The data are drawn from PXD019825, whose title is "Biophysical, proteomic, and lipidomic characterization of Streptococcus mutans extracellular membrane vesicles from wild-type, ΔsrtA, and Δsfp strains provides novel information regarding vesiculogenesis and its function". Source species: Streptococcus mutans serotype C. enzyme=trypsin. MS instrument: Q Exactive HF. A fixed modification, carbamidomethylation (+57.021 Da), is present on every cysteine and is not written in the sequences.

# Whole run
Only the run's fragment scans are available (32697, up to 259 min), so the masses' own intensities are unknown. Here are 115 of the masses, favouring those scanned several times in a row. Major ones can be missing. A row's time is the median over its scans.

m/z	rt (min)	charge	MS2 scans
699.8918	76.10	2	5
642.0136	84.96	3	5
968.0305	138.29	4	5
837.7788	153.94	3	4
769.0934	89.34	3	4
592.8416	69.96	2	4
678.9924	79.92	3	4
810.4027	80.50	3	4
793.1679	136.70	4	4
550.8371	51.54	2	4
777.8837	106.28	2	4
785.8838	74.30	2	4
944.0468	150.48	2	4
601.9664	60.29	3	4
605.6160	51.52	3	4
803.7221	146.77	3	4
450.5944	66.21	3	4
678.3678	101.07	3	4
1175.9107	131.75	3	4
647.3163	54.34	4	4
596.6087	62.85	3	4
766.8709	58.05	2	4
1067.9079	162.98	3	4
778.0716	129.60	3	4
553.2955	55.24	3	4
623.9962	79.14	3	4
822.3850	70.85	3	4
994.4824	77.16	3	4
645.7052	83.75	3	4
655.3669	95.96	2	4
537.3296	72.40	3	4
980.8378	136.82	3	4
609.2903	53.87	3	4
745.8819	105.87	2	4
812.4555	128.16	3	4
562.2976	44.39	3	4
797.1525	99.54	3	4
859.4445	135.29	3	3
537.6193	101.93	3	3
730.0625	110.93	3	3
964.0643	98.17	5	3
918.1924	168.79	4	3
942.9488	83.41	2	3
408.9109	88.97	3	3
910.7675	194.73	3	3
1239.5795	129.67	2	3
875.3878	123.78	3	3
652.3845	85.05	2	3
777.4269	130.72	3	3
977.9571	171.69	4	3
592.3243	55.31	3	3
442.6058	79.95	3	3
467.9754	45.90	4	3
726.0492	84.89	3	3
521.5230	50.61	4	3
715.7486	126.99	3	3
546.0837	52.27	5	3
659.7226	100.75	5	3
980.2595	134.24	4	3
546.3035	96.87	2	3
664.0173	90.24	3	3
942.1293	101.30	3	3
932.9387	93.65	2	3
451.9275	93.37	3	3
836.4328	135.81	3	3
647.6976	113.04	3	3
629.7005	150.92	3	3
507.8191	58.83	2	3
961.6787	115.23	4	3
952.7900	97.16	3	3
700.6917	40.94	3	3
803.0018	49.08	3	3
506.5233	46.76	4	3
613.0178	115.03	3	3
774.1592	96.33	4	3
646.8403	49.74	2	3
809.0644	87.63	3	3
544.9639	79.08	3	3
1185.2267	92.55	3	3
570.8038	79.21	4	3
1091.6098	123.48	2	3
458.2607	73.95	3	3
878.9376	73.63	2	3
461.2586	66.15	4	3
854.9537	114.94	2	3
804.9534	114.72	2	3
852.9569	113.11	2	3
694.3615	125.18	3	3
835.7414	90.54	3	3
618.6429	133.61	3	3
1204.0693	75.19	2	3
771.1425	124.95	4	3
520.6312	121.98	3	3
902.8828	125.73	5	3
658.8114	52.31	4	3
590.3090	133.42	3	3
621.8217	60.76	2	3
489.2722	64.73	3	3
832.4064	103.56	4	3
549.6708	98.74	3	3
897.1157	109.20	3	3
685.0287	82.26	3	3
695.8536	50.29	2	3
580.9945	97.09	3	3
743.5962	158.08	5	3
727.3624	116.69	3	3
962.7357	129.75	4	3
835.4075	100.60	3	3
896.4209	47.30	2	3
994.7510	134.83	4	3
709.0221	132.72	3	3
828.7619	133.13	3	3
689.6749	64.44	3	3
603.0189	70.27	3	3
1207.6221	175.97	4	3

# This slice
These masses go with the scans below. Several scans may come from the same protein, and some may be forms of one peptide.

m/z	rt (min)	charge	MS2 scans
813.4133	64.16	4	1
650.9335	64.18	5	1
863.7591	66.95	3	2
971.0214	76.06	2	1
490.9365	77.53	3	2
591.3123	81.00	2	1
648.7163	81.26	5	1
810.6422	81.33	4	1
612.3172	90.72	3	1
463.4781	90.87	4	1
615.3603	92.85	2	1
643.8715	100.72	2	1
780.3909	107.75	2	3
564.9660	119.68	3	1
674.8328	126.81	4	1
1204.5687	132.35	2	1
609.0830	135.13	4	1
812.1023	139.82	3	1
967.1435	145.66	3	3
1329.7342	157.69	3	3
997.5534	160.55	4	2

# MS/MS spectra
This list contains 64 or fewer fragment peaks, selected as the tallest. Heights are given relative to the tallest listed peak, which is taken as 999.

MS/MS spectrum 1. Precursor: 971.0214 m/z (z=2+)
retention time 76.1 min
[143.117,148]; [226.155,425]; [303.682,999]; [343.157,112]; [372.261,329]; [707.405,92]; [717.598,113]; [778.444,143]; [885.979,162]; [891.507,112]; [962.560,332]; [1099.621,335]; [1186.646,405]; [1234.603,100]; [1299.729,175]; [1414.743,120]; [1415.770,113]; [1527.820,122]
Annotation: {"y3+ +PKK": 372.26, "y6+ +FTS": 707.41, "y7+ +A": 778.44, "y8+ +L": 891.51, "y9+ +A": 962.56, "y10+ +H": 1099.62, "y11+ +S": 1186.65, "y12+ +L": 1299.73, "y13+ +D": 1414.74, "y14+ +L": 1527.82, "y17++ +GDA": 885.98, "b4+": 343.16, "a2+": 143.12, "internal-PK": 226.16}
Candidate sequences: {"AVGDALDLSHALAFTSPKK": 0.99}
Source protein: L-lactate dehydrogenase (ldh, P26283)

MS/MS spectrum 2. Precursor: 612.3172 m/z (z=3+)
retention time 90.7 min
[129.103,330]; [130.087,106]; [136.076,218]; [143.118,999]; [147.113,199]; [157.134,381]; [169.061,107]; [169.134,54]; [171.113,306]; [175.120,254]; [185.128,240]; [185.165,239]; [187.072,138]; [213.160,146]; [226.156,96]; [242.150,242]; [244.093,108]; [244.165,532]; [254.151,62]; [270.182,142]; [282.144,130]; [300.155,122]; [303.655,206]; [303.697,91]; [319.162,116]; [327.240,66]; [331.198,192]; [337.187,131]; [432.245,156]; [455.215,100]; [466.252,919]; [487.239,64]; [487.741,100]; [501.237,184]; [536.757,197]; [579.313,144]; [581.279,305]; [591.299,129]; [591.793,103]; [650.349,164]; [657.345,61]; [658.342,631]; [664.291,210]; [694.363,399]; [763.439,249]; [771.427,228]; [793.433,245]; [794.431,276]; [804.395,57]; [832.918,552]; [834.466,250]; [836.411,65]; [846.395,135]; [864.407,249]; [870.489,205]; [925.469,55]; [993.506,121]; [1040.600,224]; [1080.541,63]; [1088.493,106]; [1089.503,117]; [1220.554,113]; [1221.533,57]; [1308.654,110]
Annotation: {"y1+ +K": 147.11, "y2+ +P": 244.17, "y3+ +S": 331.20, "y4+ +T": 432.25, "y5+ +F": 579.31, "y6+ +A": 650.35, "y7+ +L": 763.44, "y8+ +A": 834.47, "y12+": 1308.65, "y16++": 832.92, "b2+ +AV": 171.11, "b7+": 664.29, "b9+ +LS": 864.41, "b10++ +H": 501.24, "b11++ +A": 536.76, "y1-H2O+": 129.10, "y1-NH3+": 130.09, "y2-H2O+": 226.16, "b9-H2O+": 846.40, "a2+": 143.12, "a9+": 836.41, "internal-GDA": 244.09, "internal-DAL": 300.16}
Candidate sequences: {"AVGDALDLSHALAFTSPK and a sodium ion in place of a proton (+21.982 Da), position not fixed by the fragments": 0.90}
Source protein: L-lactate dehydrogenase (ldh, P26283)

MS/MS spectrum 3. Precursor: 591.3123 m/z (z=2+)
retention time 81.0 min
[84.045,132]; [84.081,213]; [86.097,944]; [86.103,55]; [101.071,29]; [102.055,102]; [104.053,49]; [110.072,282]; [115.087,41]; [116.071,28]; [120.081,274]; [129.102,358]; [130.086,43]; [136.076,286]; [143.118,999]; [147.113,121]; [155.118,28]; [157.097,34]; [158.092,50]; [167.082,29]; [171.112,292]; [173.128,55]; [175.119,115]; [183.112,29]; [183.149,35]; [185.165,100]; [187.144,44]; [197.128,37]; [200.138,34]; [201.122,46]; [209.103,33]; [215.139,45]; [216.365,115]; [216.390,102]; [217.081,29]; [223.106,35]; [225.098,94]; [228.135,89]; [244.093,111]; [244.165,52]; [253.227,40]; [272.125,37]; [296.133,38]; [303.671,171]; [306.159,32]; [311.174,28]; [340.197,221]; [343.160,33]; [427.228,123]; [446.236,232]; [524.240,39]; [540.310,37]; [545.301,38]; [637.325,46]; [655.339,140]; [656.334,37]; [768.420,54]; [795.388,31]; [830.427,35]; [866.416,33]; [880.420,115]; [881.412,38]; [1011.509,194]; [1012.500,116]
Compared with scan 1, this peptide measures about 759.42 Da lighter. Shared peaks include scan 1's b4+. Shifted by that mass: scan 1's y10+ to 340.20 (y3+ here), y11+ to 427.23 (y4+ here), y12+ to 540.31 (y5+ here), y13+ to 655.34 (y6+ here), y14+ to 768.42 (y7+ here).
Annotation: {"y3+ +HAL": 340.20, "y4+ +S": 427.23, "y5+ +L": 540.31, "y6+ +D": 655.34, "y7+ +L": 768.42, "y10+ +GDA": 1011.51, "b2+ +AV": 171.11, "b3+ +G": 228.14, "b4+ +D": 343.16, "y6-H2O+": 637.33, "a2+": 143.12, "a3+": 200.14, "internal-VG-CO": 129.10, "internal-VG": 157.10, "internal-LS-CO": 173.13, "internal-LS-H2O": 183.11, "internal-LS": 201.12, "internal-HA": 209.10, "internal-SH": 225.10, "internal-GDA": 244.09, "internal-VGD": 272.13, "internal-SHA": 296.13, "imm L/I": 86.10, "imm H": 110.07}
Candidate sequences: {"AVGDALDLSHAL": 0.99}
Source protein: L-lactate dehydrogenase (ldh, P26283)

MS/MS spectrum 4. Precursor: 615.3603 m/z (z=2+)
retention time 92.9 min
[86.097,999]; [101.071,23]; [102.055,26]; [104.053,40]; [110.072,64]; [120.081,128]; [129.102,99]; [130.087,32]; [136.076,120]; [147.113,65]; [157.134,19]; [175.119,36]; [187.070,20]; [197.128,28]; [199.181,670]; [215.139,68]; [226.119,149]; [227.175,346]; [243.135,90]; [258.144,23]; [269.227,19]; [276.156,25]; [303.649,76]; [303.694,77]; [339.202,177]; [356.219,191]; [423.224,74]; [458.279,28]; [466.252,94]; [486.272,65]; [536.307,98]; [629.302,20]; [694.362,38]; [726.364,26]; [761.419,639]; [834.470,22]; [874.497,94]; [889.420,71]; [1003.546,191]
Annotation: {"y1+ +K": 147.11, "y2+ +E": 276.16, "y3+ +F": 423.22, "y4+ +L": 536.31, "y6+ +PQ": 761.42, "y7+ +I": 874.50, "y8+ +E": 1003.55, "b2+ +II": 227.18, "b3+ +E": 356.22, "y1-H2O+": 129.10, "y1-NH3+": 130.09, "y2-H2O+": 258.14, "a2+": 199.18, "internal-IE-CO": 215.14, "internal-PQ": 226.12, "internal-IE": 243.14, "internal-IPQ": 339.20, "internal-PQLF": 486.27, "imm L/I": 86.10, "imm Q": 101.07, "imm E": 102.06, "imm F": 120.08}
Candidate sequences: {"IIEIPQLFEK": 0.99}
Source protein: L-lactate dehydrogenase (ldh, P26283)

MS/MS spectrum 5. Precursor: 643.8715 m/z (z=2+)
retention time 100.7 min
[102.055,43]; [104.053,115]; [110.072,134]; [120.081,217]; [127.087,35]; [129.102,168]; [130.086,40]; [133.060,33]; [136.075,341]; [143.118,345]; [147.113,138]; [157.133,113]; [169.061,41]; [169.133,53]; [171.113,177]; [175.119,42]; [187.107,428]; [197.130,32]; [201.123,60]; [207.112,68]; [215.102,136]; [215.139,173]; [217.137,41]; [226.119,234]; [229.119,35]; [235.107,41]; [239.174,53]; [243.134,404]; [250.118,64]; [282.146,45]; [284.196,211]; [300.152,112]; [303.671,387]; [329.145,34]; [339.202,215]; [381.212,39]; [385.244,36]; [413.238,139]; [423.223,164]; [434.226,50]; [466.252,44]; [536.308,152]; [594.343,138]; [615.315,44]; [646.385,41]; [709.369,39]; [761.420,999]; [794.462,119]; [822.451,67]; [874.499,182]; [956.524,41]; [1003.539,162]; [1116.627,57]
Compared with scan 4, this peptide measures about 57.02 Da heavier. The peaks in common include that scan's y1+, y3+, y4+, y6+, y7+ and y8+. Shifted by that mass: scan 4's b2+ to 284.20 (b3+ here), b3+ to 413.24 (b4+ here).
Annotation: {"y1+ +K": 147.11, "y3+ +FE": 423.22, "y4+ +L": 536.31, "y6+ +PQ": 761.42, "y6++": 381.21, "y7+ +I": 874.50, "y8+ +E": 1003.54, "y9+ +I": 1116.63, "b2+ +GI": 171.11, "b3+ +I": 284.20, "b4+ +E": 413.24, "y1-H2O+": 129.10, "y1-NH3+": 130.09, "a2+": 143.12, "a4+": 385.24, "internal-IE-CO": 215.14, "internal-PQ": 226.12, "internal-IE": 243.13, "internal-IPQ": 339.20, "internal-PQLFE": 615.32, "imm E": 102.06, "imm F": 120.08}
Candidate sequences: {"GIIEIPQLFEK": 0.99}
Source protein: L-lactate dehydrogenase (ldh, P26283)

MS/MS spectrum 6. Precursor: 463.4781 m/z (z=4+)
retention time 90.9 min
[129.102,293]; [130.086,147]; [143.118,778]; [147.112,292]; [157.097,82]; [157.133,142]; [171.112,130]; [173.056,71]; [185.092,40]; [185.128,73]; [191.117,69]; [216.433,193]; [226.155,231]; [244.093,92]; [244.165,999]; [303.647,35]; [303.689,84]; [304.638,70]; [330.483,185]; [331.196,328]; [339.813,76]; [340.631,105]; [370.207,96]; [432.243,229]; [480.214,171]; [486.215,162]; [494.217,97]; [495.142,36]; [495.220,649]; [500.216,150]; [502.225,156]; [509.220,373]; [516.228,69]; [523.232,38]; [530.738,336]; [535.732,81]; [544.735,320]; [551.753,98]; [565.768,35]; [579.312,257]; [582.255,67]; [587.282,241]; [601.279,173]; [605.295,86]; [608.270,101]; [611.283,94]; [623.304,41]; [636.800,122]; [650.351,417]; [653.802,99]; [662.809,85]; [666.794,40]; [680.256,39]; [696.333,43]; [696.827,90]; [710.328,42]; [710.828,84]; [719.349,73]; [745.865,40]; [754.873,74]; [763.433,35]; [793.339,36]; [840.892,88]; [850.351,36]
Relative to scan 2, this peptide measures about 15.95 Da heavier. Shared peaks include scan 2's b2+, y1+, y2+, y3+, y4+, y5+, y6+ and y7+. Shifted by that mass, divided by the ion's charge: that scan's b7+ to 680.26, b10++ to 509.22, b11++ to 544.74, y16++ to 840.89.
Annotation: {"y1+ +K": 147.11, "y2+ +P": 244.17, "y3+ +S": 331.20, "y4+ +T": 432.24, "y5+ +F": 579.31, "y6+ +A": 650.35, "y7+ +L": 763.43, "y12++": 662.81, "y13++ +L": 719.35, "y14++ +A": 754.87, "y16++ +GD": 840.89, "b2+ +AV": 171.11, "b7+": 680.26, "b8+ +L": 793.34, "b10++ +SH": 509.22, "b11++ +A": 544.74, "b12++ +L": 601.28, "b13++ +A": 636.80, "b14++ +F": 710.33, "y1-H2O+": 129.10, "y1-NH3+": 130.09, "y2-H2O+": 226.16, "y3-H2O++": 157.10, "y12-H2O++": 653.80, "y14-H2O++": 745.87, "b10-H2O++": 500.22, "b11-H2O++": 535.73, "a2+": 143.12, "internal-AL-CO": 157.13, "internal-GD": 173.06, "internal-SP": 185.09, "internal-AL": 185.13, "internal-GDA": 244.09}
Candidate sequences: {"AVGDALDLSHALAFTSPK plus a calcium ion in place of two protons (+37.947 Da), site not determined": 0.90}
Source protein: L-lactate dehydrogenase (ldh, P26283)

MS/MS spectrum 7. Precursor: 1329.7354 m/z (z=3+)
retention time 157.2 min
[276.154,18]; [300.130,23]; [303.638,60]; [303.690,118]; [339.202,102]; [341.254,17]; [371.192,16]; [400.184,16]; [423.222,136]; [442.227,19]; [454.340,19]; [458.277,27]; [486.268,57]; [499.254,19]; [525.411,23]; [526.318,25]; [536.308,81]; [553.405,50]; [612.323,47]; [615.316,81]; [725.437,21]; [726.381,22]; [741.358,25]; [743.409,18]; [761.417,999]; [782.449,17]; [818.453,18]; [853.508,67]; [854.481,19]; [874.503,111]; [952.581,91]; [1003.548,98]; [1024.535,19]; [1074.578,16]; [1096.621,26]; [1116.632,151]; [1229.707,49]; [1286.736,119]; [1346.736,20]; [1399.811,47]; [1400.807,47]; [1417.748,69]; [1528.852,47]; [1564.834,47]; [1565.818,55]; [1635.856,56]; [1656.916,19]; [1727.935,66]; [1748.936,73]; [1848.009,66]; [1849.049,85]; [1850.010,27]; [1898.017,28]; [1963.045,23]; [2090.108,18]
Compared with scan 5, the neutral mass is about 2700.46 Da heavier. The peaks in common include scan 5's y3+, y4+, y6+, y7+, y8+ and y9+.
Annotation: {"y2+ +EK": 276.15, "y3+ +F": 423.22, "y4+ +L": 536.31, "y6+ +PQ": 761.42, "y7+ +I": 874.50, "y8+ +E": 1003.55, "y9+ +I": 1116.63, "y10+ +I": 1229.71, "y11+ +G": 1286.74, "y12+ +L": 1399.81, "y13+ +E": 1528.85, "y14+ +Q": 1656.92, "y15+ +A": 1727.94, "b3+ +KVI": 341.25, "b4+ +L": 454.34, "b5+ +V": 553.41, "b9+": 853.51, "b10+ +V": 952.58, "b12+ +GS": 1096.62, "b14+ +SY": 1346.74, "b15+ +A": 1417.75, "b16+ +F": 1564.83, "b17+ +A": 1635.86, "b17++": 818.45, "b18+ +L": 1748.94, "b19+ +V": 1848.01, "b21+ +NQ": 2090.11, "y6-H2O+": 743.41, "a5+": 525.41, "internal-NQG": 300.13, "internal-IPQ": 339.20, "internal-QEL": 371.19, "internal-IAQE": 442.23, "internal-PQLF": 486.27, "y12+ M+1": 1400.81}
Candidate sequences: {"KVILVGDGAVGSSYAFALVNQGIAQELGIIEIPQLFEK": 0.99}
Source protein: L-lactate dehydrogenase (ldh, P26283)

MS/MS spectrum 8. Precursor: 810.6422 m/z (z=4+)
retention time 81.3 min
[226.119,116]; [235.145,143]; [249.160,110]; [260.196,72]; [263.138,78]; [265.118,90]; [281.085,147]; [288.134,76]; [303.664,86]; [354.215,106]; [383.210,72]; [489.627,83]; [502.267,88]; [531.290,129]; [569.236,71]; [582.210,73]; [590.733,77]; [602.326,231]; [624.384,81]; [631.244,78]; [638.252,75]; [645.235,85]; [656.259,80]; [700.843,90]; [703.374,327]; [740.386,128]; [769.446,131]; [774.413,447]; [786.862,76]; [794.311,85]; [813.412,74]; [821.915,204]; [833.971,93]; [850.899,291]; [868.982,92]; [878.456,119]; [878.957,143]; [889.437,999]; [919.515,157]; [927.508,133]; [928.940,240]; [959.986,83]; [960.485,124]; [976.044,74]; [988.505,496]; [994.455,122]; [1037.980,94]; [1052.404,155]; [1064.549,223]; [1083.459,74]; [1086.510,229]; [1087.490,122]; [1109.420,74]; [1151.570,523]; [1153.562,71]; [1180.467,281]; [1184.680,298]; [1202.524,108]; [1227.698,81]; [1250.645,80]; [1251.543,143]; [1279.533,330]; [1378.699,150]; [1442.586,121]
Annotation: {"y2+ +LK": 260.20, "y5+ +LNH": 624.38, "y9+": 1064.55, "y13++": 740.39, "y14++ +Y": 821.92, "y15++ +L": 878.46, "y16++ +Y": 959.99, "b4+": 502.27, "b3-H2O+": 383.21, "y15++ M+1": 878.96, "y16++ M+1": 960.49}
Candidate sequences: {"LTWTPQDNNSYYLYSSQIHSTDLNHLK as its M+1 isotope": 0.90}
Source protein: Transmembrane protein (SMU_2064c, Q8DRZ1)

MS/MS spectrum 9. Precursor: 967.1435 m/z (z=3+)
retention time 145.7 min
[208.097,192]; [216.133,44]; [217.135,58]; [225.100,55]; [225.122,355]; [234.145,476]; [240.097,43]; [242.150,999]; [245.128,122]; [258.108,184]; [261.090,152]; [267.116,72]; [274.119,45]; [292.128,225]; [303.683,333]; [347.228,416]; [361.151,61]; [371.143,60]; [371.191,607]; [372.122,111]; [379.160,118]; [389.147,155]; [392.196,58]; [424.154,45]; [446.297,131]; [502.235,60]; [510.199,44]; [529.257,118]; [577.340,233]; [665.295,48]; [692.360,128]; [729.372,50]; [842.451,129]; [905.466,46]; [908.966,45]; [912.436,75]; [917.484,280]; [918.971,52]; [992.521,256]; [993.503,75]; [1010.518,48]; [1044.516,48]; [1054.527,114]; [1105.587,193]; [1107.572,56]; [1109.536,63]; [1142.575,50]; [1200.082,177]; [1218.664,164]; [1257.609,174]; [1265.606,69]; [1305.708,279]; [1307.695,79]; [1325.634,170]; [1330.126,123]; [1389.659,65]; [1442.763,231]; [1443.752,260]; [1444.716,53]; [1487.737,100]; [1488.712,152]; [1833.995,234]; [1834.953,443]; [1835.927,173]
Annotation: {"y2+ +SK": 234.15, "y3+ +L": 347.23, "y4+ +V": 446.30, "y5+ +M": 577.34, "y6+ +D": 692.36, "y8+ +NV": 905.47, "y10+ +LS": 1105.59, "y11+ +L": 1218.66, "y12+ +S": 1305.71, "y13+ +H": 1442.76, "y16++ +PFF": 917.48, "y17++ +W": 1010.52, "b2+ +LQ": 242.15, "b3+ +E": 371.19, "b4+ +M": 502.24, "b5+ +Y": 665.30, "y2-H2O+": 216.13, "y16-NH3++": 908.97, "b2-NH3+": 225.12, "internal-PF-CO": 217.14, "internal-HS": 225.10, "internal-QE-H2O": 240.10, "internal-PF": 245.13, "internal-QE": 258.11, "internal-EM": 261.09, "internal-SW": 274.12, "internal-YQ": 292.13, "internal-YQS-H2O": 361.15, "internal-YQS": 379.16, "internal-QEM": 389.15, "internal-PFF": 392.20, "internal-EMY": 424.15, "internal-MYQS": 510.20, "internal-PFFH": 529.26, "internal-PFFHSL": 729.37}
Candidate sequences: {"LQEMYQSWPFFHSLLSNVDMVLSK": 0.99}
Source protein: Phosphoenolpyruvate carboxylase (ppc, Q8DV10)

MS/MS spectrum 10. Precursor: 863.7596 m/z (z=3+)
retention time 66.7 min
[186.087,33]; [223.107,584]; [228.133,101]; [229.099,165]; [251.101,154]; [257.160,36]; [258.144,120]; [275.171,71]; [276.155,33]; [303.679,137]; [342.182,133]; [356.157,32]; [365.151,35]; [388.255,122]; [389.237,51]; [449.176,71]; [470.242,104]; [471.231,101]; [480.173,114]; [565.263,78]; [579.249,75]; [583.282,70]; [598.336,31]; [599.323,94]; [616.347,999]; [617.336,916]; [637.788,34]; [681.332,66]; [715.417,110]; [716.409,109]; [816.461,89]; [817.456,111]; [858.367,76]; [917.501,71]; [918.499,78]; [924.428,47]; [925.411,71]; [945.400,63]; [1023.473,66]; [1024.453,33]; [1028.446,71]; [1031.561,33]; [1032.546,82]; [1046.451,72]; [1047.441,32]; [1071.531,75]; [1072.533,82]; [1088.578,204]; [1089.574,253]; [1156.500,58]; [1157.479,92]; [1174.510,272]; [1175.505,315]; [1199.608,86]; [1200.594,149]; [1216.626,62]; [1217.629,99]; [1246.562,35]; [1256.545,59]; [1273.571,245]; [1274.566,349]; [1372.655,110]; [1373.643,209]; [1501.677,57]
Annotation: no assignments
Candidate sequences: no peptide assigned

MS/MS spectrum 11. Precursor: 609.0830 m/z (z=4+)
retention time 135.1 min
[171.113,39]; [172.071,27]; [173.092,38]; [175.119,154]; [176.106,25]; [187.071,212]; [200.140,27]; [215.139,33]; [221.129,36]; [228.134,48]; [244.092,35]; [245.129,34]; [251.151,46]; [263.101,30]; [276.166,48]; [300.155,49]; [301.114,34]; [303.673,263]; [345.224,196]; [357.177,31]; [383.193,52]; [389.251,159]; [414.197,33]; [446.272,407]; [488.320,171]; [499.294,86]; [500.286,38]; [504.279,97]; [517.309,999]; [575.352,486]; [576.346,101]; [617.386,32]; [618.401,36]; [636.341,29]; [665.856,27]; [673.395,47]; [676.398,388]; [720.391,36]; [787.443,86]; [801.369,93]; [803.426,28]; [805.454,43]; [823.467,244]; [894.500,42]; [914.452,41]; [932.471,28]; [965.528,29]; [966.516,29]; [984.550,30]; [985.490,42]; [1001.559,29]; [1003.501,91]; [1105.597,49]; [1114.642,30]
Annotation: {"y1+ +R": 175.12, "y3+ +GL": 345.22, "y4+ +T": 446.27, "y5+ +A": 517.31, "y7+ +GV": 673.40, "y8+ +N": 787.44, "b2+ +GE": 187.07, "b3+ +L": 300.16, "b4+ +G": 357.18, "y5-H2O+": 499.29, "y5-NH3+": 500.29, "y10-NH3+": 984.55, "internal-LG": 171.11, "internal-NG": 172.07, "internal-AT": 173.09, "internal-NL-CO": 200.14, "internal-IT": 215.14, "internal-NL": 228.13, "internal-EN": 244.09, "internal-IH": 251.15, "internal-GEN": 301.11, "internal-LGEN": 414.20}
Candidate sequences: {"GELGENLENLIHITINGVATGLR": 0.99}
Source protein: Phosphoenolpyruvate carboxylase (ppc, Q8DV10)
Probable second peptide in the scan: EADIKFDLAFTSVLTR, charge 3, m/z 609.33; its peaks: y2+ 276.17, y3+ 389.25, y4+ 488.32, y5+ 575.35, y6+ 676.40, y7+ 823.47, y8+ 894.50, b8+ 932.47

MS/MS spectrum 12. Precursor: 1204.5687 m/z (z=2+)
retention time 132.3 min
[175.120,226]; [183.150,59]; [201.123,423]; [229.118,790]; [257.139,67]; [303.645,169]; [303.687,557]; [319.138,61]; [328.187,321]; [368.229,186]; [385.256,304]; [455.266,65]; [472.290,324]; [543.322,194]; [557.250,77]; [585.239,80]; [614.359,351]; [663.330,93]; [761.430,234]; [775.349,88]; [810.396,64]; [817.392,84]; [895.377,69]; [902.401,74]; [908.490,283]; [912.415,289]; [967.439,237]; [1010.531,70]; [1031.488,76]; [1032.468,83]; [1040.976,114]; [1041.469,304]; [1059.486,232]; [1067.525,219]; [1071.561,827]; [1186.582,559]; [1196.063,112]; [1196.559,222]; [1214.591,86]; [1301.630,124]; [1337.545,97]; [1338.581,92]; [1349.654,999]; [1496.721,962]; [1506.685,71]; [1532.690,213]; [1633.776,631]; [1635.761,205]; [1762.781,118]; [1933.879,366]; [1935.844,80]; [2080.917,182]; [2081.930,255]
Annotation: {"y1+ +R": 175.12, "y3+ +PI": 385.26, "y4+ +S": 472.29, "y5+ +A": 543.32, "y6+ +A": 614.36, "y7+ +F": 761.43, "y8+ +F": 908.49, "y9+ +Y": 1071.56, "y10+ +D": 1186.58, "y11+ +Y": 1349.65, "y12+ +F": 1496.72, "y13+ +H": 1633.78, "y13++": 817.39, "y16+ +GNE": 1933.88, "y16++": 967.44, "y17+ +F": 2080.92, "y17++": 1040.98, "b2+ +DL": 229.12, "b3+ +V": 328.19, "b7+": 775.35, "b8+ +H": 912.42, "b9+ +F": 1059.49, "y3-NH3+": 368.23, "y4-NH3+": 455.27, "y17-NH3++": 1032.47, "b8-NH3+": 895.38, "b9-H2O+": 1041.47, "a2+": 201.12, "a9+": 1031.49, "parent-NH3++": 1196.06, "internal-FGN": 319.14, "parent-NH3++ M+1": 1196.56, "y17+ M+1": 2081.93}
Candidate sequences: {"DLVFGNEHFYDYFFAASPIR": 0.99}
Source protein: Phosphoenolpyruvate carboxylase (ppc, Q8DV10)

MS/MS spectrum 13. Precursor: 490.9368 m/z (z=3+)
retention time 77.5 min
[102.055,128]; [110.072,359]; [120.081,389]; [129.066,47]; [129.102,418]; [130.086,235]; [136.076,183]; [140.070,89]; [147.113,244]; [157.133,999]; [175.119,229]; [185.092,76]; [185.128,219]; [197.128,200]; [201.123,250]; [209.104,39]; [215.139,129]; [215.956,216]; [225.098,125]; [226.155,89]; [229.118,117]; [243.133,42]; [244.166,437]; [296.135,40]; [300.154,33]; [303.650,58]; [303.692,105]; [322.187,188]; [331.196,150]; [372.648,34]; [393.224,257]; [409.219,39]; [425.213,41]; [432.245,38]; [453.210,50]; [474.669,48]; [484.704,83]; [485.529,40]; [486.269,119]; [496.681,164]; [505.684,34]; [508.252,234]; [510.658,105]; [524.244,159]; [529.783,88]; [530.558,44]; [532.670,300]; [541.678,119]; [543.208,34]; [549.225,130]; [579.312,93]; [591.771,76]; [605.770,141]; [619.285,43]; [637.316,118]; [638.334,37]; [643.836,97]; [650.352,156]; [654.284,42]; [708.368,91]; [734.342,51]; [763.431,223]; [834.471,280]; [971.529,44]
Relative to scan 2, this peptide measures about 364.14 Da lighter. The peaks in common include that scan's y1+, y2+, y3+, y4+, y5+, y6+, y7+ and y8+. Shifted by that mass: that scan's b7+ to 300.15 (b3+ here).
Annotation: {"y1+ +K": 147.11, "y2+ +P": 244.17, "y3+ +S": 331.20, "y4+ +T": 432.25, "y5+ +F": 579.31, "y6+ +A": 650.35, "y7+ +L": 763.43, "y8+ +A": 834.47, "y9+ +H": 971.53, "y9++": 486.27, "y10++ +S": 529.78, "y12++ +DL": 643.84, "b2+ +AL": 185.13, "b3+ +D": 300.15, "b7+": 708.37, "y1-H2O+": 129.10, "y1-NH3+": 130.09, "y2-H2O+": 226.16, "a2+": 157.13, "internal-SP": 185.09, "internal-LS": 201.12, "internal-HA": 209.10, "internal-SH": 225.10, "internal-LD": 229.12, "internal-SHA": 296.14, "internal-HAL": 322.19, "internal-HALA": 393.22, "internal-LSHA": 409.22, "internal-DLSH": 453.21, "imm H": 110.07, "imm F": 120.08}
Candidate sequences: {"ALDLSHALAFTSPK": 0.99}
Source protein: L-lactate dehydrogenase (ldh, P26283)

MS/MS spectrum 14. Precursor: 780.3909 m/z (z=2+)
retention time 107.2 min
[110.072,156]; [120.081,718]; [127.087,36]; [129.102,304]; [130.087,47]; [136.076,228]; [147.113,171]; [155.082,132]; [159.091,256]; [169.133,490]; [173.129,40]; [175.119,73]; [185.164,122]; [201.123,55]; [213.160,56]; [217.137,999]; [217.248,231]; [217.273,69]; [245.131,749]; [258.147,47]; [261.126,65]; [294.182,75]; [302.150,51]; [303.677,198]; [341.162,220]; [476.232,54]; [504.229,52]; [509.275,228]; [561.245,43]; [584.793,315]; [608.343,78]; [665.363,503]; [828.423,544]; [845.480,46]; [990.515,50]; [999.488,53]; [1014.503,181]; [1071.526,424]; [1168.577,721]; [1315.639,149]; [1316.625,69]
Annotation: {"y1+ +K": 147.11, "y2+ +F": 294.18, "y5+ +GSA": 509.28, "y6+ +V": 608.34, "y7+ +G": 665.36, "y8+ +Y": 828.42, "y9+ +W": 1014.50, "y10+ +G": 1071.53, "y11+ +P": 1168.58, "y11++": 584.79, "y12+ +F": 1315.64, "b2+ +IM": 245.13, "y1-H2O+": 129.10, "y1-NH3+": 130.09, "a2+": 217.14, "internal-PG-CO": 127.09, "internal-PG": 155.08, "internal-FPG": 302.15, "internal-PGW": 341.16, "internal-PGWYG": 561.25, "imm F": 120.08, "imm Y": 136.08, "imm W": 159.09}
Candidate sequences: {"IMFPGWYGVGSAFK": 0.99}
Source protein: Phosphoenolpyruvate carboxylase (ppc, Q8DV10)

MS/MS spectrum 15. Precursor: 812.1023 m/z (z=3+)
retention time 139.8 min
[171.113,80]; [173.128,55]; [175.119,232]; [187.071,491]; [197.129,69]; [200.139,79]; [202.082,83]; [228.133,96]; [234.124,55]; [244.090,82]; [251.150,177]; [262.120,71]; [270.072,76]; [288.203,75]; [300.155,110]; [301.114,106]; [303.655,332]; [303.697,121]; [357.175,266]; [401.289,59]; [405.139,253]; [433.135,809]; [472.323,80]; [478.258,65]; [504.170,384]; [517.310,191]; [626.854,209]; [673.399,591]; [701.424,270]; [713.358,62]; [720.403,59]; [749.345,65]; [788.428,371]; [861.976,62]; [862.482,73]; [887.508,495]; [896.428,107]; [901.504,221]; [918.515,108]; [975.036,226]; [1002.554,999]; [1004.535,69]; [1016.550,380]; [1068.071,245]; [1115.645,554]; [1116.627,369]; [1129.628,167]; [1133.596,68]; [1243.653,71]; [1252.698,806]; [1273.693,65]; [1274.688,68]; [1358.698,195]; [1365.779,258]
Against scan 11, the neutral mass is about 0.98 Da heavier. The peaks in common include that scan's b2+, b3+, b4+, y1+, y5+ and y7+. Shifted by that mass: scan 11's y8+ to 788.43.
Annotation: {"y1+ +R": 175.12, "y2+ +L": 288.20, "y5+ +ATG": 517.31, "y7+ +GV": 673.40, "y8+ +N(+0.98)": 788.43, "y9+ +I": 901.50, "y10+ +T": 1002.55, "y11+ +I": 1115.65, "y12+ +H": 1252.70, "y12++": 626.85, "y13+ +I": 1365.78, "y18++": 975.04, "y20++ +GE": 1068.07, "b2+ +GE": 187.07, "b3+ +L": 300.16, "b4+ +G": 357.18, "internal-LG": 171.11, "internal-NL-CO": 200.14, "internal-NL": 228.13, "internal-IH": 251.15, "internal-GEN": 301.11}
Candidate sequences: {"GELGENLENLIHITIN(+0.98)GVATGLR": 0.99}
Source protein: Phosphoenolpyruvate carboxylase (ppc, Q8DV10)

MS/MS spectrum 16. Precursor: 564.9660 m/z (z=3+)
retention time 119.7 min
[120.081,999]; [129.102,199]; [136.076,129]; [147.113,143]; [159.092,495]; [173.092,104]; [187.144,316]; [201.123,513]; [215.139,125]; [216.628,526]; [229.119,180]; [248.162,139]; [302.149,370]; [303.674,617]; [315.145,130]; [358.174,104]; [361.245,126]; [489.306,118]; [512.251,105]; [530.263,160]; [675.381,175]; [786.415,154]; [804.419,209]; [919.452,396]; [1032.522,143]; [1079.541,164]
Annotation: {"y1+ +K": 147.11, "y2+ +T": 248.16, "y3+ +L": 361.25, "y4+ +Q": 489.31, "y5+ +W": 675.38, "y6+ +E": 804.42, "y7+ +D": 919.45, "y8+ +L": 1032.52, "b2+ +EV": 229.12, "y1-H2O+": 129.10, "y6-H2O+": 786.42, "b3-H2O+": 358.17, "b5-H2O+": 530.26, "a2+": 201.12, "internal-AT": 173.09, "internal-TI-CO": 187.14, "internal-TI": 215.14, "internal-WQ": 315.15, "imm F": 120.08, "imm W": 159.09}
Candidate sequences: {"EVFATILDEWQLTK": 0.99}
Source protein: Phosphoenolpyruvate carboxylase (ppc, Q8DV10)

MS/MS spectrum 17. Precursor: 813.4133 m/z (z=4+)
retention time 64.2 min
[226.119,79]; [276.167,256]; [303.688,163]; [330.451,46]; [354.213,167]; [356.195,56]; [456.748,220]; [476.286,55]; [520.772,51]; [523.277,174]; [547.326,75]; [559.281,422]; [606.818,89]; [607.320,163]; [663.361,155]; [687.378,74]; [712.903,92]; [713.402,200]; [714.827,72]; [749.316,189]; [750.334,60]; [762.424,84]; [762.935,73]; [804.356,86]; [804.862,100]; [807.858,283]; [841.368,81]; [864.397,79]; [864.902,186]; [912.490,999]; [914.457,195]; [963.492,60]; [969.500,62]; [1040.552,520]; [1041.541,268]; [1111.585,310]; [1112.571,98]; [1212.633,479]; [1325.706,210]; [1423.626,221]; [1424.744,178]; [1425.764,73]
Annotation: {"y2+ +TR": 276.17, "y5+ +PGE": 559.28, "y6+ +K": 687.38, "y8+ +PQ": 912.49, "y8++": 456.75, "y10+ +GA": 1040.55, "y10++": 520.77, "y11+ +A": 1111.59, "y12+ +T": 1212.63, "y12++": 606.82, "y13+ +I": 1325.71, "y13++": 663.36, "y14++ +V": 712.90, "y15++ +V": 762.42, "b4+": 476.29, "b5+ +A": 547.33, "b12++": 714.83, "b13++ +A": 750.33, "b14++ +D": 807.86, "b15++ +L": 864.40, "internal-PQ": 226.12, "internal-PQK": 354.21}
Candidate sequences: {"KIYAAKYEDCADADLVVITAGAPQKPGETR": 0.99}
Source protein: L-lactate dehydrogenase (ldh, P26283)

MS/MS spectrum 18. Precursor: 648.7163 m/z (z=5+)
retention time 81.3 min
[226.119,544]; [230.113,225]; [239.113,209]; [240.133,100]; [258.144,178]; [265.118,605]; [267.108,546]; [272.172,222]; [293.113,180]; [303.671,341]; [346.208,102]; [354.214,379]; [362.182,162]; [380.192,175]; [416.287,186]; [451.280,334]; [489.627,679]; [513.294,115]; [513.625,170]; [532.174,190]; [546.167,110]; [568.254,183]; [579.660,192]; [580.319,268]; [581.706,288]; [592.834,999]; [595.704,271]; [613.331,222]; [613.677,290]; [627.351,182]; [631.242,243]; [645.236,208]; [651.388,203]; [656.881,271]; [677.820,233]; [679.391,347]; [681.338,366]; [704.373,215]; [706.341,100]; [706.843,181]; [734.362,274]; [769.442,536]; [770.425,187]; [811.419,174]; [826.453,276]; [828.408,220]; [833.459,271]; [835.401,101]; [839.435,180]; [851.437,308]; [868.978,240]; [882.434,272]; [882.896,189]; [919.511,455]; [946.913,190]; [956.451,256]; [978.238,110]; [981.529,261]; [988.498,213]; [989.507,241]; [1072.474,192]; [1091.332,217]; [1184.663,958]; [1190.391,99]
Annotation: {"y4+": 416.29, "y8++": 451.28, "y11+ +PGE": 1184.66, "y11++": 592.83, "y12++ +K": 656.88, "y14++ +PQ": 769.44, "y14+++": 513.29, "y16++ +GA": 833.46, "y17++ +A": 868.98, "y17+++": 579.66, "y18++ +T": 919.51, "b2+ +YE": 293.11, "b8+": 978.24, "b9+ +L": 1091.33, "b10+ +V": 1190.39, "a2+": 265.12, "internal-GAP": 226.12, "internal-TAG": 230.11, "internal-PQK": 354.21, "y14+++ M+1": 513.63}
Candidate sequences: {"YEDCADADLVVITAGAPQKPGETRLDLVGK, carrying a calcium ion in place of two protons (+37.947 Da) at an undetermined site": 0.40}
Source protein: L-lactate dehydrogenase (ldh, P26283), if the peptide is right

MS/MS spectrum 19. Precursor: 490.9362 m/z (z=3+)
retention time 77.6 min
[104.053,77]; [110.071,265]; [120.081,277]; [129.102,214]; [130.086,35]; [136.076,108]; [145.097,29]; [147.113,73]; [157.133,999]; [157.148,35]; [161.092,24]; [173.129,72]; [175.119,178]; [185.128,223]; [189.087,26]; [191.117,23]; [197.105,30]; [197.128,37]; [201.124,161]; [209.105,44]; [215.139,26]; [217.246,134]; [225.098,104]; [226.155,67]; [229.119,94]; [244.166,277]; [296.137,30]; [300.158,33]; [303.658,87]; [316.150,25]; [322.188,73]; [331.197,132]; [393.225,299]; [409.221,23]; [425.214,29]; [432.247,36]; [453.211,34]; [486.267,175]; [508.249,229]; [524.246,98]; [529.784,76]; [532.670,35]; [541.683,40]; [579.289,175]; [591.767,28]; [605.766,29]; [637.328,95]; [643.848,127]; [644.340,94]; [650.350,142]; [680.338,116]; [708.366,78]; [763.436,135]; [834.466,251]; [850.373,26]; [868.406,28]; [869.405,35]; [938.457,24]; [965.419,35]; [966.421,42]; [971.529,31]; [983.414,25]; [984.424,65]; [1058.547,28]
Same precursor as scan 13 and at about the same time. The peaks in common include that scan's y4+, y6+, y7+, y8+, y9+, y9++, y10++ and y12++.
Annotation: {"y1+ +K": 147.11, "y2+ +P": 244.17, "y3+ +S": 331.20, "y4+ +T": 432.25, "y6+ +AF": 650.35, "y7+ +L": 763.44, "y8+ +A": 834.47, "y9+ +H": 971.53, "y9++": 486.27, "y10+ +S": 1058.55, "y10++": 529.78, "y12++ +DL": 643.85, "b2+ +AL": 185.13, "b3+ +D": 300.16, "b6+ +LSH": 637.33, "b7+ +A": 708.37, "y1-H2O+": 129.10, "y1-NH3+": 130.09, "y2-H2O+": 226.16, "y8-NH3++": 409.22, "a2+": 157.13, "internal-TS-CO": 161.09, "internal-LS-CO": 173.13, "internal-TS": 189.09, "internal-SH-CO": 197.11, "internal-LS": 201.12, "internal-HA": 209.11, "internal-SH": 225.10, "internal-LD": 229.12, "internal-SHA": 296.14, "internal-DLS": 316.15, "internal-HAL": 322.19, "internal-HALA": 393.23, "internal-DLSH": 453.21, "imm H": 110.07, "imm F": 120.08}
Candidate sequences: {"ALDLSHALAFTSPK": 0.99}
Source protein: L-lactate dehydrogenase (ldh, P26283)

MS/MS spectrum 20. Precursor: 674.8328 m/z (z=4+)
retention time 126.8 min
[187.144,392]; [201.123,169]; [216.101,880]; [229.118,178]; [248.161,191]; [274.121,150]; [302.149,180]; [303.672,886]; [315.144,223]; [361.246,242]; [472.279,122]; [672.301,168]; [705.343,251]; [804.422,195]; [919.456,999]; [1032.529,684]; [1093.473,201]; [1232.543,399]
Relative to scan 16, this peptide measures about 1003.43 Da heavier. The peaks in common include scan 16's y2+, y3+, y6+, y7+ and y8+. Moved by the same mass: that scan's b2+ to 1232.54 (b10+ here).
Annotation: {"y2+ +TK": 248.16, "y3+ +L": 361.25, "y6+ +EWQ": 804.42, "y7+ +D": 919.46, "y8+ +L": 1032.53, "b2+ +LC": 274.12, "b10+": 1232.54, "y4-NH3+": 472.28, "internal-EV-CO": 201.12, "internal-EV": 229.12, "internal-WQ": 315.14}
Candidate sequences: {"LCQDEETKEVFATILDEWQLTK": 0.90}
Source protein: Phosphoenolpyruvate carboxylase (ppc, Q8DV10)

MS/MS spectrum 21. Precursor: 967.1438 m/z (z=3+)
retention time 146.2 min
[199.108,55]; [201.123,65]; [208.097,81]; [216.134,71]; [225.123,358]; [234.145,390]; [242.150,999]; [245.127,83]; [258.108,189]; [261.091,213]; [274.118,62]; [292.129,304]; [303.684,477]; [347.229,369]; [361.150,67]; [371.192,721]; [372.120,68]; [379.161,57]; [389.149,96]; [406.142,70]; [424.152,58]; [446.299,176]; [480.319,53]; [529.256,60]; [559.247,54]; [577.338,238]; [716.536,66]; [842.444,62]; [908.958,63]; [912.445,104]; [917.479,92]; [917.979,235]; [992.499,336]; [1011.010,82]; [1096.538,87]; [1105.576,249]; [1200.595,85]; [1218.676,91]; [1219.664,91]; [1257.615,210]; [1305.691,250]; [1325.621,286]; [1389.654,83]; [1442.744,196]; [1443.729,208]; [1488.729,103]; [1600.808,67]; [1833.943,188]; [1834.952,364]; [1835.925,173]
Same precursor as scan 9. Recurring here: scan 9's y3+, y4+, y5+, y10+, y11+, y12+, y13+ and y16++.
Annotation: {"y2+ +SK": 234.15, "y3+ +L": 347.23, "y4+ +V": 446.30, "y5+ +M": 577.34, "y9+": 992.50, "y10+ +L": 1105.58, "y11+ +L": 1218.68, "y12+ +S": 1305.69, "y13+ +H": 1442.74, "y16+ +PFF": 1833.94, "y16++": 917.48, "b2+ +LQ": 242.15, "b3+ +E": 371.19, "y2-H2O+": 216.13, "y16-NH3++": 908.96, "b2-NH3+": 225.12, "internal-SL": 201.12, "internal-PF": 245.13, "internal-QE": 258.11, "internal-EM": 261.09, "internal-SW": 274.12, "internal-YQ": 292.13, "internal-YQS-H2O": 361.15, "internal-YQS": 379.16, "internal-QEM": 389.15, "internal-EMY-H2O": 406.14, "internal-EMY": 424.15, "internal-PFFH": 529.26, "y16+ M+1": 1834.95}
Candidate sequences: {"LQEMYQSWPFFHSLLSNVDMVLSK": 0.99}
Source protein: Phosphoenolpyruvate carboxylase (ppc, Q8DV10)

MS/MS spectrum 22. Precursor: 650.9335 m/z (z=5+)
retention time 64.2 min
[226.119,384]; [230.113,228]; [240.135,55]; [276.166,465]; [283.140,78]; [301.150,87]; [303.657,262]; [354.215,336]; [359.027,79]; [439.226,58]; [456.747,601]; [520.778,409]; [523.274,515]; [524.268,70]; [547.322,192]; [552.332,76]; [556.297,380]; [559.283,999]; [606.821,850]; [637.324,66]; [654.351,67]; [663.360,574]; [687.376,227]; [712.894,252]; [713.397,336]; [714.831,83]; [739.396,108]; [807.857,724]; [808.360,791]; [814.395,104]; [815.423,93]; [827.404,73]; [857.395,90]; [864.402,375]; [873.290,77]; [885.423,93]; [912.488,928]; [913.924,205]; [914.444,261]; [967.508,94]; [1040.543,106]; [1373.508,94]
Same neutral mass as scan 17, in a different charge state and at about the same time. The peaks in common include scan 17's y6+, y8+, y8++, y10+, y10++, y12++, y13++ and y14++.
Annotation: {"y2+ +TR": 276.17, "y5+ +PGE": 559.28, "y6+ +K": 687.38, "y7+ +Q": 815.42, "y8+ +P": 912.49, "y8++": 456.75, "y10+ +GA": 1040.54, "y10++": 520.78, "y11++ +A": 556.30, "y12++ +T": 606.82, "y13++ +I": 663.36, "y14++ +V": 712.89, "b5+": 547.32, "b8+ +KYE": 967.51, "b12++": 714.83, "b14++ +AD": 807.86, "b15++ +L": 864.40, "b16++ +V": 913.92, "y13-H2O++": 654.35, "internal-PQ": 226.12, "internal-TAG": 230.11, "internal-TAGA": 301.15, "internal-PQK": 354.22, "internal-PQKPGE": 637.32, "y14++ M+1": 713.40, "b14++ M+1": 808.36}
Candidate sequences: {"KIYAAKYEDCADADLVVITAGAPQKPGETR": 0.99}
Source protein: L-lactate dehydrogenase (ldh, P26283)

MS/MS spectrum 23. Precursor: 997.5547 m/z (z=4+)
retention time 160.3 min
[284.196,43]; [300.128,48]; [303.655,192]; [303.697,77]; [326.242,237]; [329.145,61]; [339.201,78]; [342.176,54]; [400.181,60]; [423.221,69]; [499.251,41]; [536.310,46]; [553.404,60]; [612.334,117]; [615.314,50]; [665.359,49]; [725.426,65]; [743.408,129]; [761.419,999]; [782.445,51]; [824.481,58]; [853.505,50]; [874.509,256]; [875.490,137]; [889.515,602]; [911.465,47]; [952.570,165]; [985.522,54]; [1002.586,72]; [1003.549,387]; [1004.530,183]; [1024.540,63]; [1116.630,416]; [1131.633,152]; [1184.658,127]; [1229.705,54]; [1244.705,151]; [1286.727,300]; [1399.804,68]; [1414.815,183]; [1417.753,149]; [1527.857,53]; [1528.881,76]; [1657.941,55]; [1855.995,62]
The same neutral mass as scan 7, in a different charge state, but 3 min later. The peaks in common include that scan's y6+, y7+, y8+, y9+, y10+, y11+, y12+ and y13+.
Annotation: {"y3+ +FEK": 423.22, "y4+ +L": 536.31, "y6+ +PQ": 761.42, "y7+ +I": 874.51, "y8+ +E": 1003.55, "y9+ +I": 1116.63, "y10+ +I": 1229.71, "y11+ +G": 1286.73, "y12+ +L": 1399.80, "y13+ +E": 1528.88, "b5+": 553.40, "b9+": 853.51, "b10+ +V": 952.57, "b15+": 1417.75, "y6-H2O+": 743.41, "y8-H2O+": 985.52, "b14-NH3++": 665.36, "internal-ALV": 284.20, "internal-NQG": 300.13, "internal-VIL": 326.24, "internal-AQE": 329.15, "internal-IPQ": 339.20, "internal-VNQ": 342.18, "internal-PQLFE": 615.31}
Candidate sequences: {"KVILVGDGAVGSSYAFALVNQGIAQELGIIEIPQLFEK": 0.90}
Source protein: L-lactate dehydrogenase (ldh, P26283)

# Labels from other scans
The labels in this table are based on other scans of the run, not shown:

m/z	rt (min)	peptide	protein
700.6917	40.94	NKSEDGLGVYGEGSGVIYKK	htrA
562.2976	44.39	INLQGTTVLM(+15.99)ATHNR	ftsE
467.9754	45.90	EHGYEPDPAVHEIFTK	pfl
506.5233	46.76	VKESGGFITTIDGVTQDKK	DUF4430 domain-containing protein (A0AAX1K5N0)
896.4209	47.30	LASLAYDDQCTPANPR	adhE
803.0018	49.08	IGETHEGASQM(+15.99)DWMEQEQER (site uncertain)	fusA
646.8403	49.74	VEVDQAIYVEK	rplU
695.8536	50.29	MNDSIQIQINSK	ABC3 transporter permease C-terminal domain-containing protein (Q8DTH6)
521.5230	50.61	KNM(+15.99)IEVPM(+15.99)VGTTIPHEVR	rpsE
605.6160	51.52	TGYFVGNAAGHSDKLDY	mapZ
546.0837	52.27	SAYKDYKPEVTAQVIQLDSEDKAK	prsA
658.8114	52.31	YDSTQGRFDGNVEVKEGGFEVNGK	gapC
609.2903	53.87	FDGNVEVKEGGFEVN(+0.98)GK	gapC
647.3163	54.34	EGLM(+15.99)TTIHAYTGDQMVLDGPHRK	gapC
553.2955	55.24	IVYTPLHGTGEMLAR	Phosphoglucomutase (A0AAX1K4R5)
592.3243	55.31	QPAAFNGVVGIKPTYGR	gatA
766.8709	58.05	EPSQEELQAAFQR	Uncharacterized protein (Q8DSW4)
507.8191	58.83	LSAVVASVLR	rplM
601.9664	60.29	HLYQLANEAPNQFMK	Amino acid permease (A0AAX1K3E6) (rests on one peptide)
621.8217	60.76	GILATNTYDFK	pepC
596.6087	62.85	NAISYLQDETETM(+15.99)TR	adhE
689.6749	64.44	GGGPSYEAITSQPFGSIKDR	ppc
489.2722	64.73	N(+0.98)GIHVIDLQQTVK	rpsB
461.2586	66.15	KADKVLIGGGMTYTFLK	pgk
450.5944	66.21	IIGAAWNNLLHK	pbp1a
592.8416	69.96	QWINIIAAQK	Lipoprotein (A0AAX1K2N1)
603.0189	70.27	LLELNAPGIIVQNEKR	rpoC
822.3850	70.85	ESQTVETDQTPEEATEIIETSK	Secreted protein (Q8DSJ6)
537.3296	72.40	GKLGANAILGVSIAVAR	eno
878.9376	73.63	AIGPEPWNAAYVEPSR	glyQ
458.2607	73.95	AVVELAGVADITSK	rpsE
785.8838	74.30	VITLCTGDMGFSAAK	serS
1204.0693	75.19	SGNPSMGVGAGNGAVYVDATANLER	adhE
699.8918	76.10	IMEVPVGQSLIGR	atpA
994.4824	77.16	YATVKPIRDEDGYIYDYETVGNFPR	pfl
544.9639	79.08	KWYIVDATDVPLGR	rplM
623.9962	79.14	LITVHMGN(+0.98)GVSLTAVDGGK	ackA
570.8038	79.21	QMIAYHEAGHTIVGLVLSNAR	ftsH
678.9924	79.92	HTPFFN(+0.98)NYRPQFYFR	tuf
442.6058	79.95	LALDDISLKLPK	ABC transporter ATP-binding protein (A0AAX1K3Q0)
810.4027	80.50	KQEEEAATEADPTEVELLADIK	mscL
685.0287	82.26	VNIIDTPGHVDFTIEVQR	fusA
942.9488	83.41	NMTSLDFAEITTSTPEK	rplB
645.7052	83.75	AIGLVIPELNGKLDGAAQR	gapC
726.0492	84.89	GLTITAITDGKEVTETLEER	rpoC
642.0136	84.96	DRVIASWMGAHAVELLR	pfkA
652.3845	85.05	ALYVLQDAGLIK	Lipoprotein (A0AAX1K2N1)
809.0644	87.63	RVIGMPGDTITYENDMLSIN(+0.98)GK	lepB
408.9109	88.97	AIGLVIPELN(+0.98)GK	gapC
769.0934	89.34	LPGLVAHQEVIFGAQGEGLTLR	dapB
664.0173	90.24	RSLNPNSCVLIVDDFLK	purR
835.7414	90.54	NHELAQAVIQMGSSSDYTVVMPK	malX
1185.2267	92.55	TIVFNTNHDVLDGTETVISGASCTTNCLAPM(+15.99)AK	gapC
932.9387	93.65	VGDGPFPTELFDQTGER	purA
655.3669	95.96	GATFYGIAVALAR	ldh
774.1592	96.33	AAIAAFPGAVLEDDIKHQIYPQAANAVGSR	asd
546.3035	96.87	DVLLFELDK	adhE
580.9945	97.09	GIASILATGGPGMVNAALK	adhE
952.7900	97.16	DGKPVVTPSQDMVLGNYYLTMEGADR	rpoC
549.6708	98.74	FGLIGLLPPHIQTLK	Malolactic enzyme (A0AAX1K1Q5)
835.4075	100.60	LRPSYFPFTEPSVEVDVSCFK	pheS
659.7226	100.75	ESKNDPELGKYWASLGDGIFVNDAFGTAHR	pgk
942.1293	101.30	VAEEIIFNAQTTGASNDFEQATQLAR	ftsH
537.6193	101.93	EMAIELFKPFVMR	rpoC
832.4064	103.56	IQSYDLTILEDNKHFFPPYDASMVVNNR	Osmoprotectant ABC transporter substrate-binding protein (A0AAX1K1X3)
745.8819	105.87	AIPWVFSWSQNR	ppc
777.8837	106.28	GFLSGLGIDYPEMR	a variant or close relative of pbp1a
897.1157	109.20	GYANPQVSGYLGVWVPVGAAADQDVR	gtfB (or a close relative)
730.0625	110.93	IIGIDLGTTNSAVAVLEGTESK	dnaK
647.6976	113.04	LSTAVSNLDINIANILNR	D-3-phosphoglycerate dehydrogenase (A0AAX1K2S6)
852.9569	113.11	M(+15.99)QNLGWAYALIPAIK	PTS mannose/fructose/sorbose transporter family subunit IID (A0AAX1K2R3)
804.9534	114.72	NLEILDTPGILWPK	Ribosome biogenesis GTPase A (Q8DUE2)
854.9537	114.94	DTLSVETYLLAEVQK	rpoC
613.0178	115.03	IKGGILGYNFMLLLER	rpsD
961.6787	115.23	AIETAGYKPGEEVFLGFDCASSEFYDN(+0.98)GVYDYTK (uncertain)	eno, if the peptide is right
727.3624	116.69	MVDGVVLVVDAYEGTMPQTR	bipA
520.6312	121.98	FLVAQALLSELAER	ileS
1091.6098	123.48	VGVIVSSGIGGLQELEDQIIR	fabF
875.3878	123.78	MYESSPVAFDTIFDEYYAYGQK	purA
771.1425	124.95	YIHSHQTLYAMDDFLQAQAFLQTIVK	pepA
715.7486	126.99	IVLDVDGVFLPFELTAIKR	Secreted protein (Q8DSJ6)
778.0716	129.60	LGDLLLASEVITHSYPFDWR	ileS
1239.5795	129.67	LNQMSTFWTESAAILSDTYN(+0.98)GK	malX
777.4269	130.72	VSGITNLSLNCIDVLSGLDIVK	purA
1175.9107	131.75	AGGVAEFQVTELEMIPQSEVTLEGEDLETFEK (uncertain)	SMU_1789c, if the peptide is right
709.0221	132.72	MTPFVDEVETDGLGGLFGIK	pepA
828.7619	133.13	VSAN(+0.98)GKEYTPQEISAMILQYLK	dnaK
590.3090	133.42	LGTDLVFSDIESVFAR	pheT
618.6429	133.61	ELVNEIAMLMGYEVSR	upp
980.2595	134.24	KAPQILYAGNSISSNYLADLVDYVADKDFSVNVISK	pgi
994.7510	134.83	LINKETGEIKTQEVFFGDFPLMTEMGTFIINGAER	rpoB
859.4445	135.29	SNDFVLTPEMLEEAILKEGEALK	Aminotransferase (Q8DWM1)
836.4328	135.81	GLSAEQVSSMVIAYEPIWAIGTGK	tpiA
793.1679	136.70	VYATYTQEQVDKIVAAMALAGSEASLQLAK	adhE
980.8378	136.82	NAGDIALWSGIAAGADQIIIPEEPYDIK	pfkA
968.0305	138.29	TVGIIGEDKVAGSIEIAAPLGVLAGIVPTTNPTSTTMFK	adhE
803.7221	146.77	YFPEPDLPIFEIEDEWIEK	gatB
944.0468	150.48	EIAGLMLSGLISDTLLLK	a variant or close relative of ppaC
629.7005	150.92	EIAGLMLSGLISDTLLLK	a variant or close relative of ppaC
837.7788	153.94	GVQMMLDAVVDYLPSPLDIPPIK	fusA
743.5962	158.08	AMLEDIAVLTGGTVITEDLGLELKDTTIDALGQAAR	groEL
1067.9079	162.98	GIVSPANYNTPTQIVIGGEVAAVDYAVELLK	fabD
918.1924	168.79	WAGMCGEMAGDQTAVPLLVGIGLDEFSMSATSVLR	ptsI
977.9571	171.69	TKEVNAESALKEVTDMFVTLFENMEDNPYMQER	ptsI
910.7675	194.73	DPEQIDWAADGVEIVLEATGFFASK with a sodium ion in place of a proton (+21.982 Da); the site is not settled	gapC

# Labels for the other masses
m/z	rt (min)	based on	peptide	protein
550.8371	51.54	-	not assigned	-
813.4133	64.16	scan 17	KIYAAKYEDCADADLVVITAGAPQKPGETR	ldh
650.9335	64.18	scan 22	KIYAAKYEDCADADLVVITAGAPQKPGETR	ldh
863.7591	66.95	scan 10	not assigned	-
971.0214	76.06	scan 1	AVGDALDLSHALAFTSPKK	ldh
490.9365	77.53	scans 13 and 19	ALDLSHALAFTSPK	ldh
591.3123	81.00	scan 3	AVGDALDLSHAL	ldh
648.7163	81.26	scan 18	YEDCADADLVVITAGAPQKPGETRLDLVGK and a calcium ion in place of two protons (+37.947 Da), position not fixed by the fragments (only a guess)	ldh, if the peptide is right
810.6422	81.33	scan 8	LTWTPQDNNSYYLYSSQIHSTDLNHLK as its M+1 isotope	Transmembrane protein (Q8DRZ1)
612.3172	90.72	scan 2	AVGDALDLSHALAFTSPK, carrying a sodium ion in place of a proton (+21.982 Da) at an undetermined site	ldh
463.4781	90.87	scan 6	AVGDALDLSHALAFTSPK + a calcium ion in place of two protons (+37.947 Da) (site open)	ldh
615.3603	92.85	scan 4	IIEIPQLFEK	ldh
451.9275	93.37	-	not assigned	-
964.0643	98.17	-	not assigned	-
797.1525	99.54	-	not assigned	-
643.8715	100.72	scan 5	GIIEIPQLFEK	ldh
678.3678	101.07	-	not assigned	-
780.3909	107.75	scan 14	IMFPGWYGVGSAFK	ppc
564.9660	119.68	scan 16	EVFATILDEWQLTK	ppc
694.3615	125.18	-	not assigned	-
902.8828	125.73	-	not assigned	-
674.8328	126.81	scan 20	LCQDEETKEVFATILDEWQLTK	ppc
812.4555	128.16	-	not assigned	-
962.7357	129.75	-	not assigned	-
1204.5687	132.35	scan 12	DLVFGNEHFYDYFFAASPIR	ppc
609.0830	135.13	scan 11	GELGENLENLIHITINGVATGLR	ppc
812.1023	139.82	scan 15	GELGENLENLIHITIN(+0.98)GVATGLR	ppc
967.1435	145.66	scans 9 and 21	LQEMYQSWPFFHSLLSNVDMVLSK	ppc
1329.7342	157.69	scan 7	KVILVGDGAVGSSYAFALVNQGIAQELGIIEIPQLFEK	ldh
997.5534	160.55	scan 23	KVILVGDGAVGSSYAFALVNQGIAQELGIIEIPQLFEK	ldh
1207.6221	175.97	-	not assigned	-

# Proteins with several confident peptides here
- Scans 1, 2, 3, 4, 5, 6, 7, 13, 17, 19, 22 and 23: 8 peptides of L-lactate dehydrogenase (ldh, P26283). These scans cover residues 9-94 of its 328 residues. Scan 18 may belong here too.
- Scans 9, 11, 12, 14, 15, 16, 20 and 21: 6 peptides of Phosphoenolpyruvate carboxylase (ppc, Q8DV10). These scans cover residues 697-716, 753-766, 779-802, 814-835 and 882-904 of its 907 residues.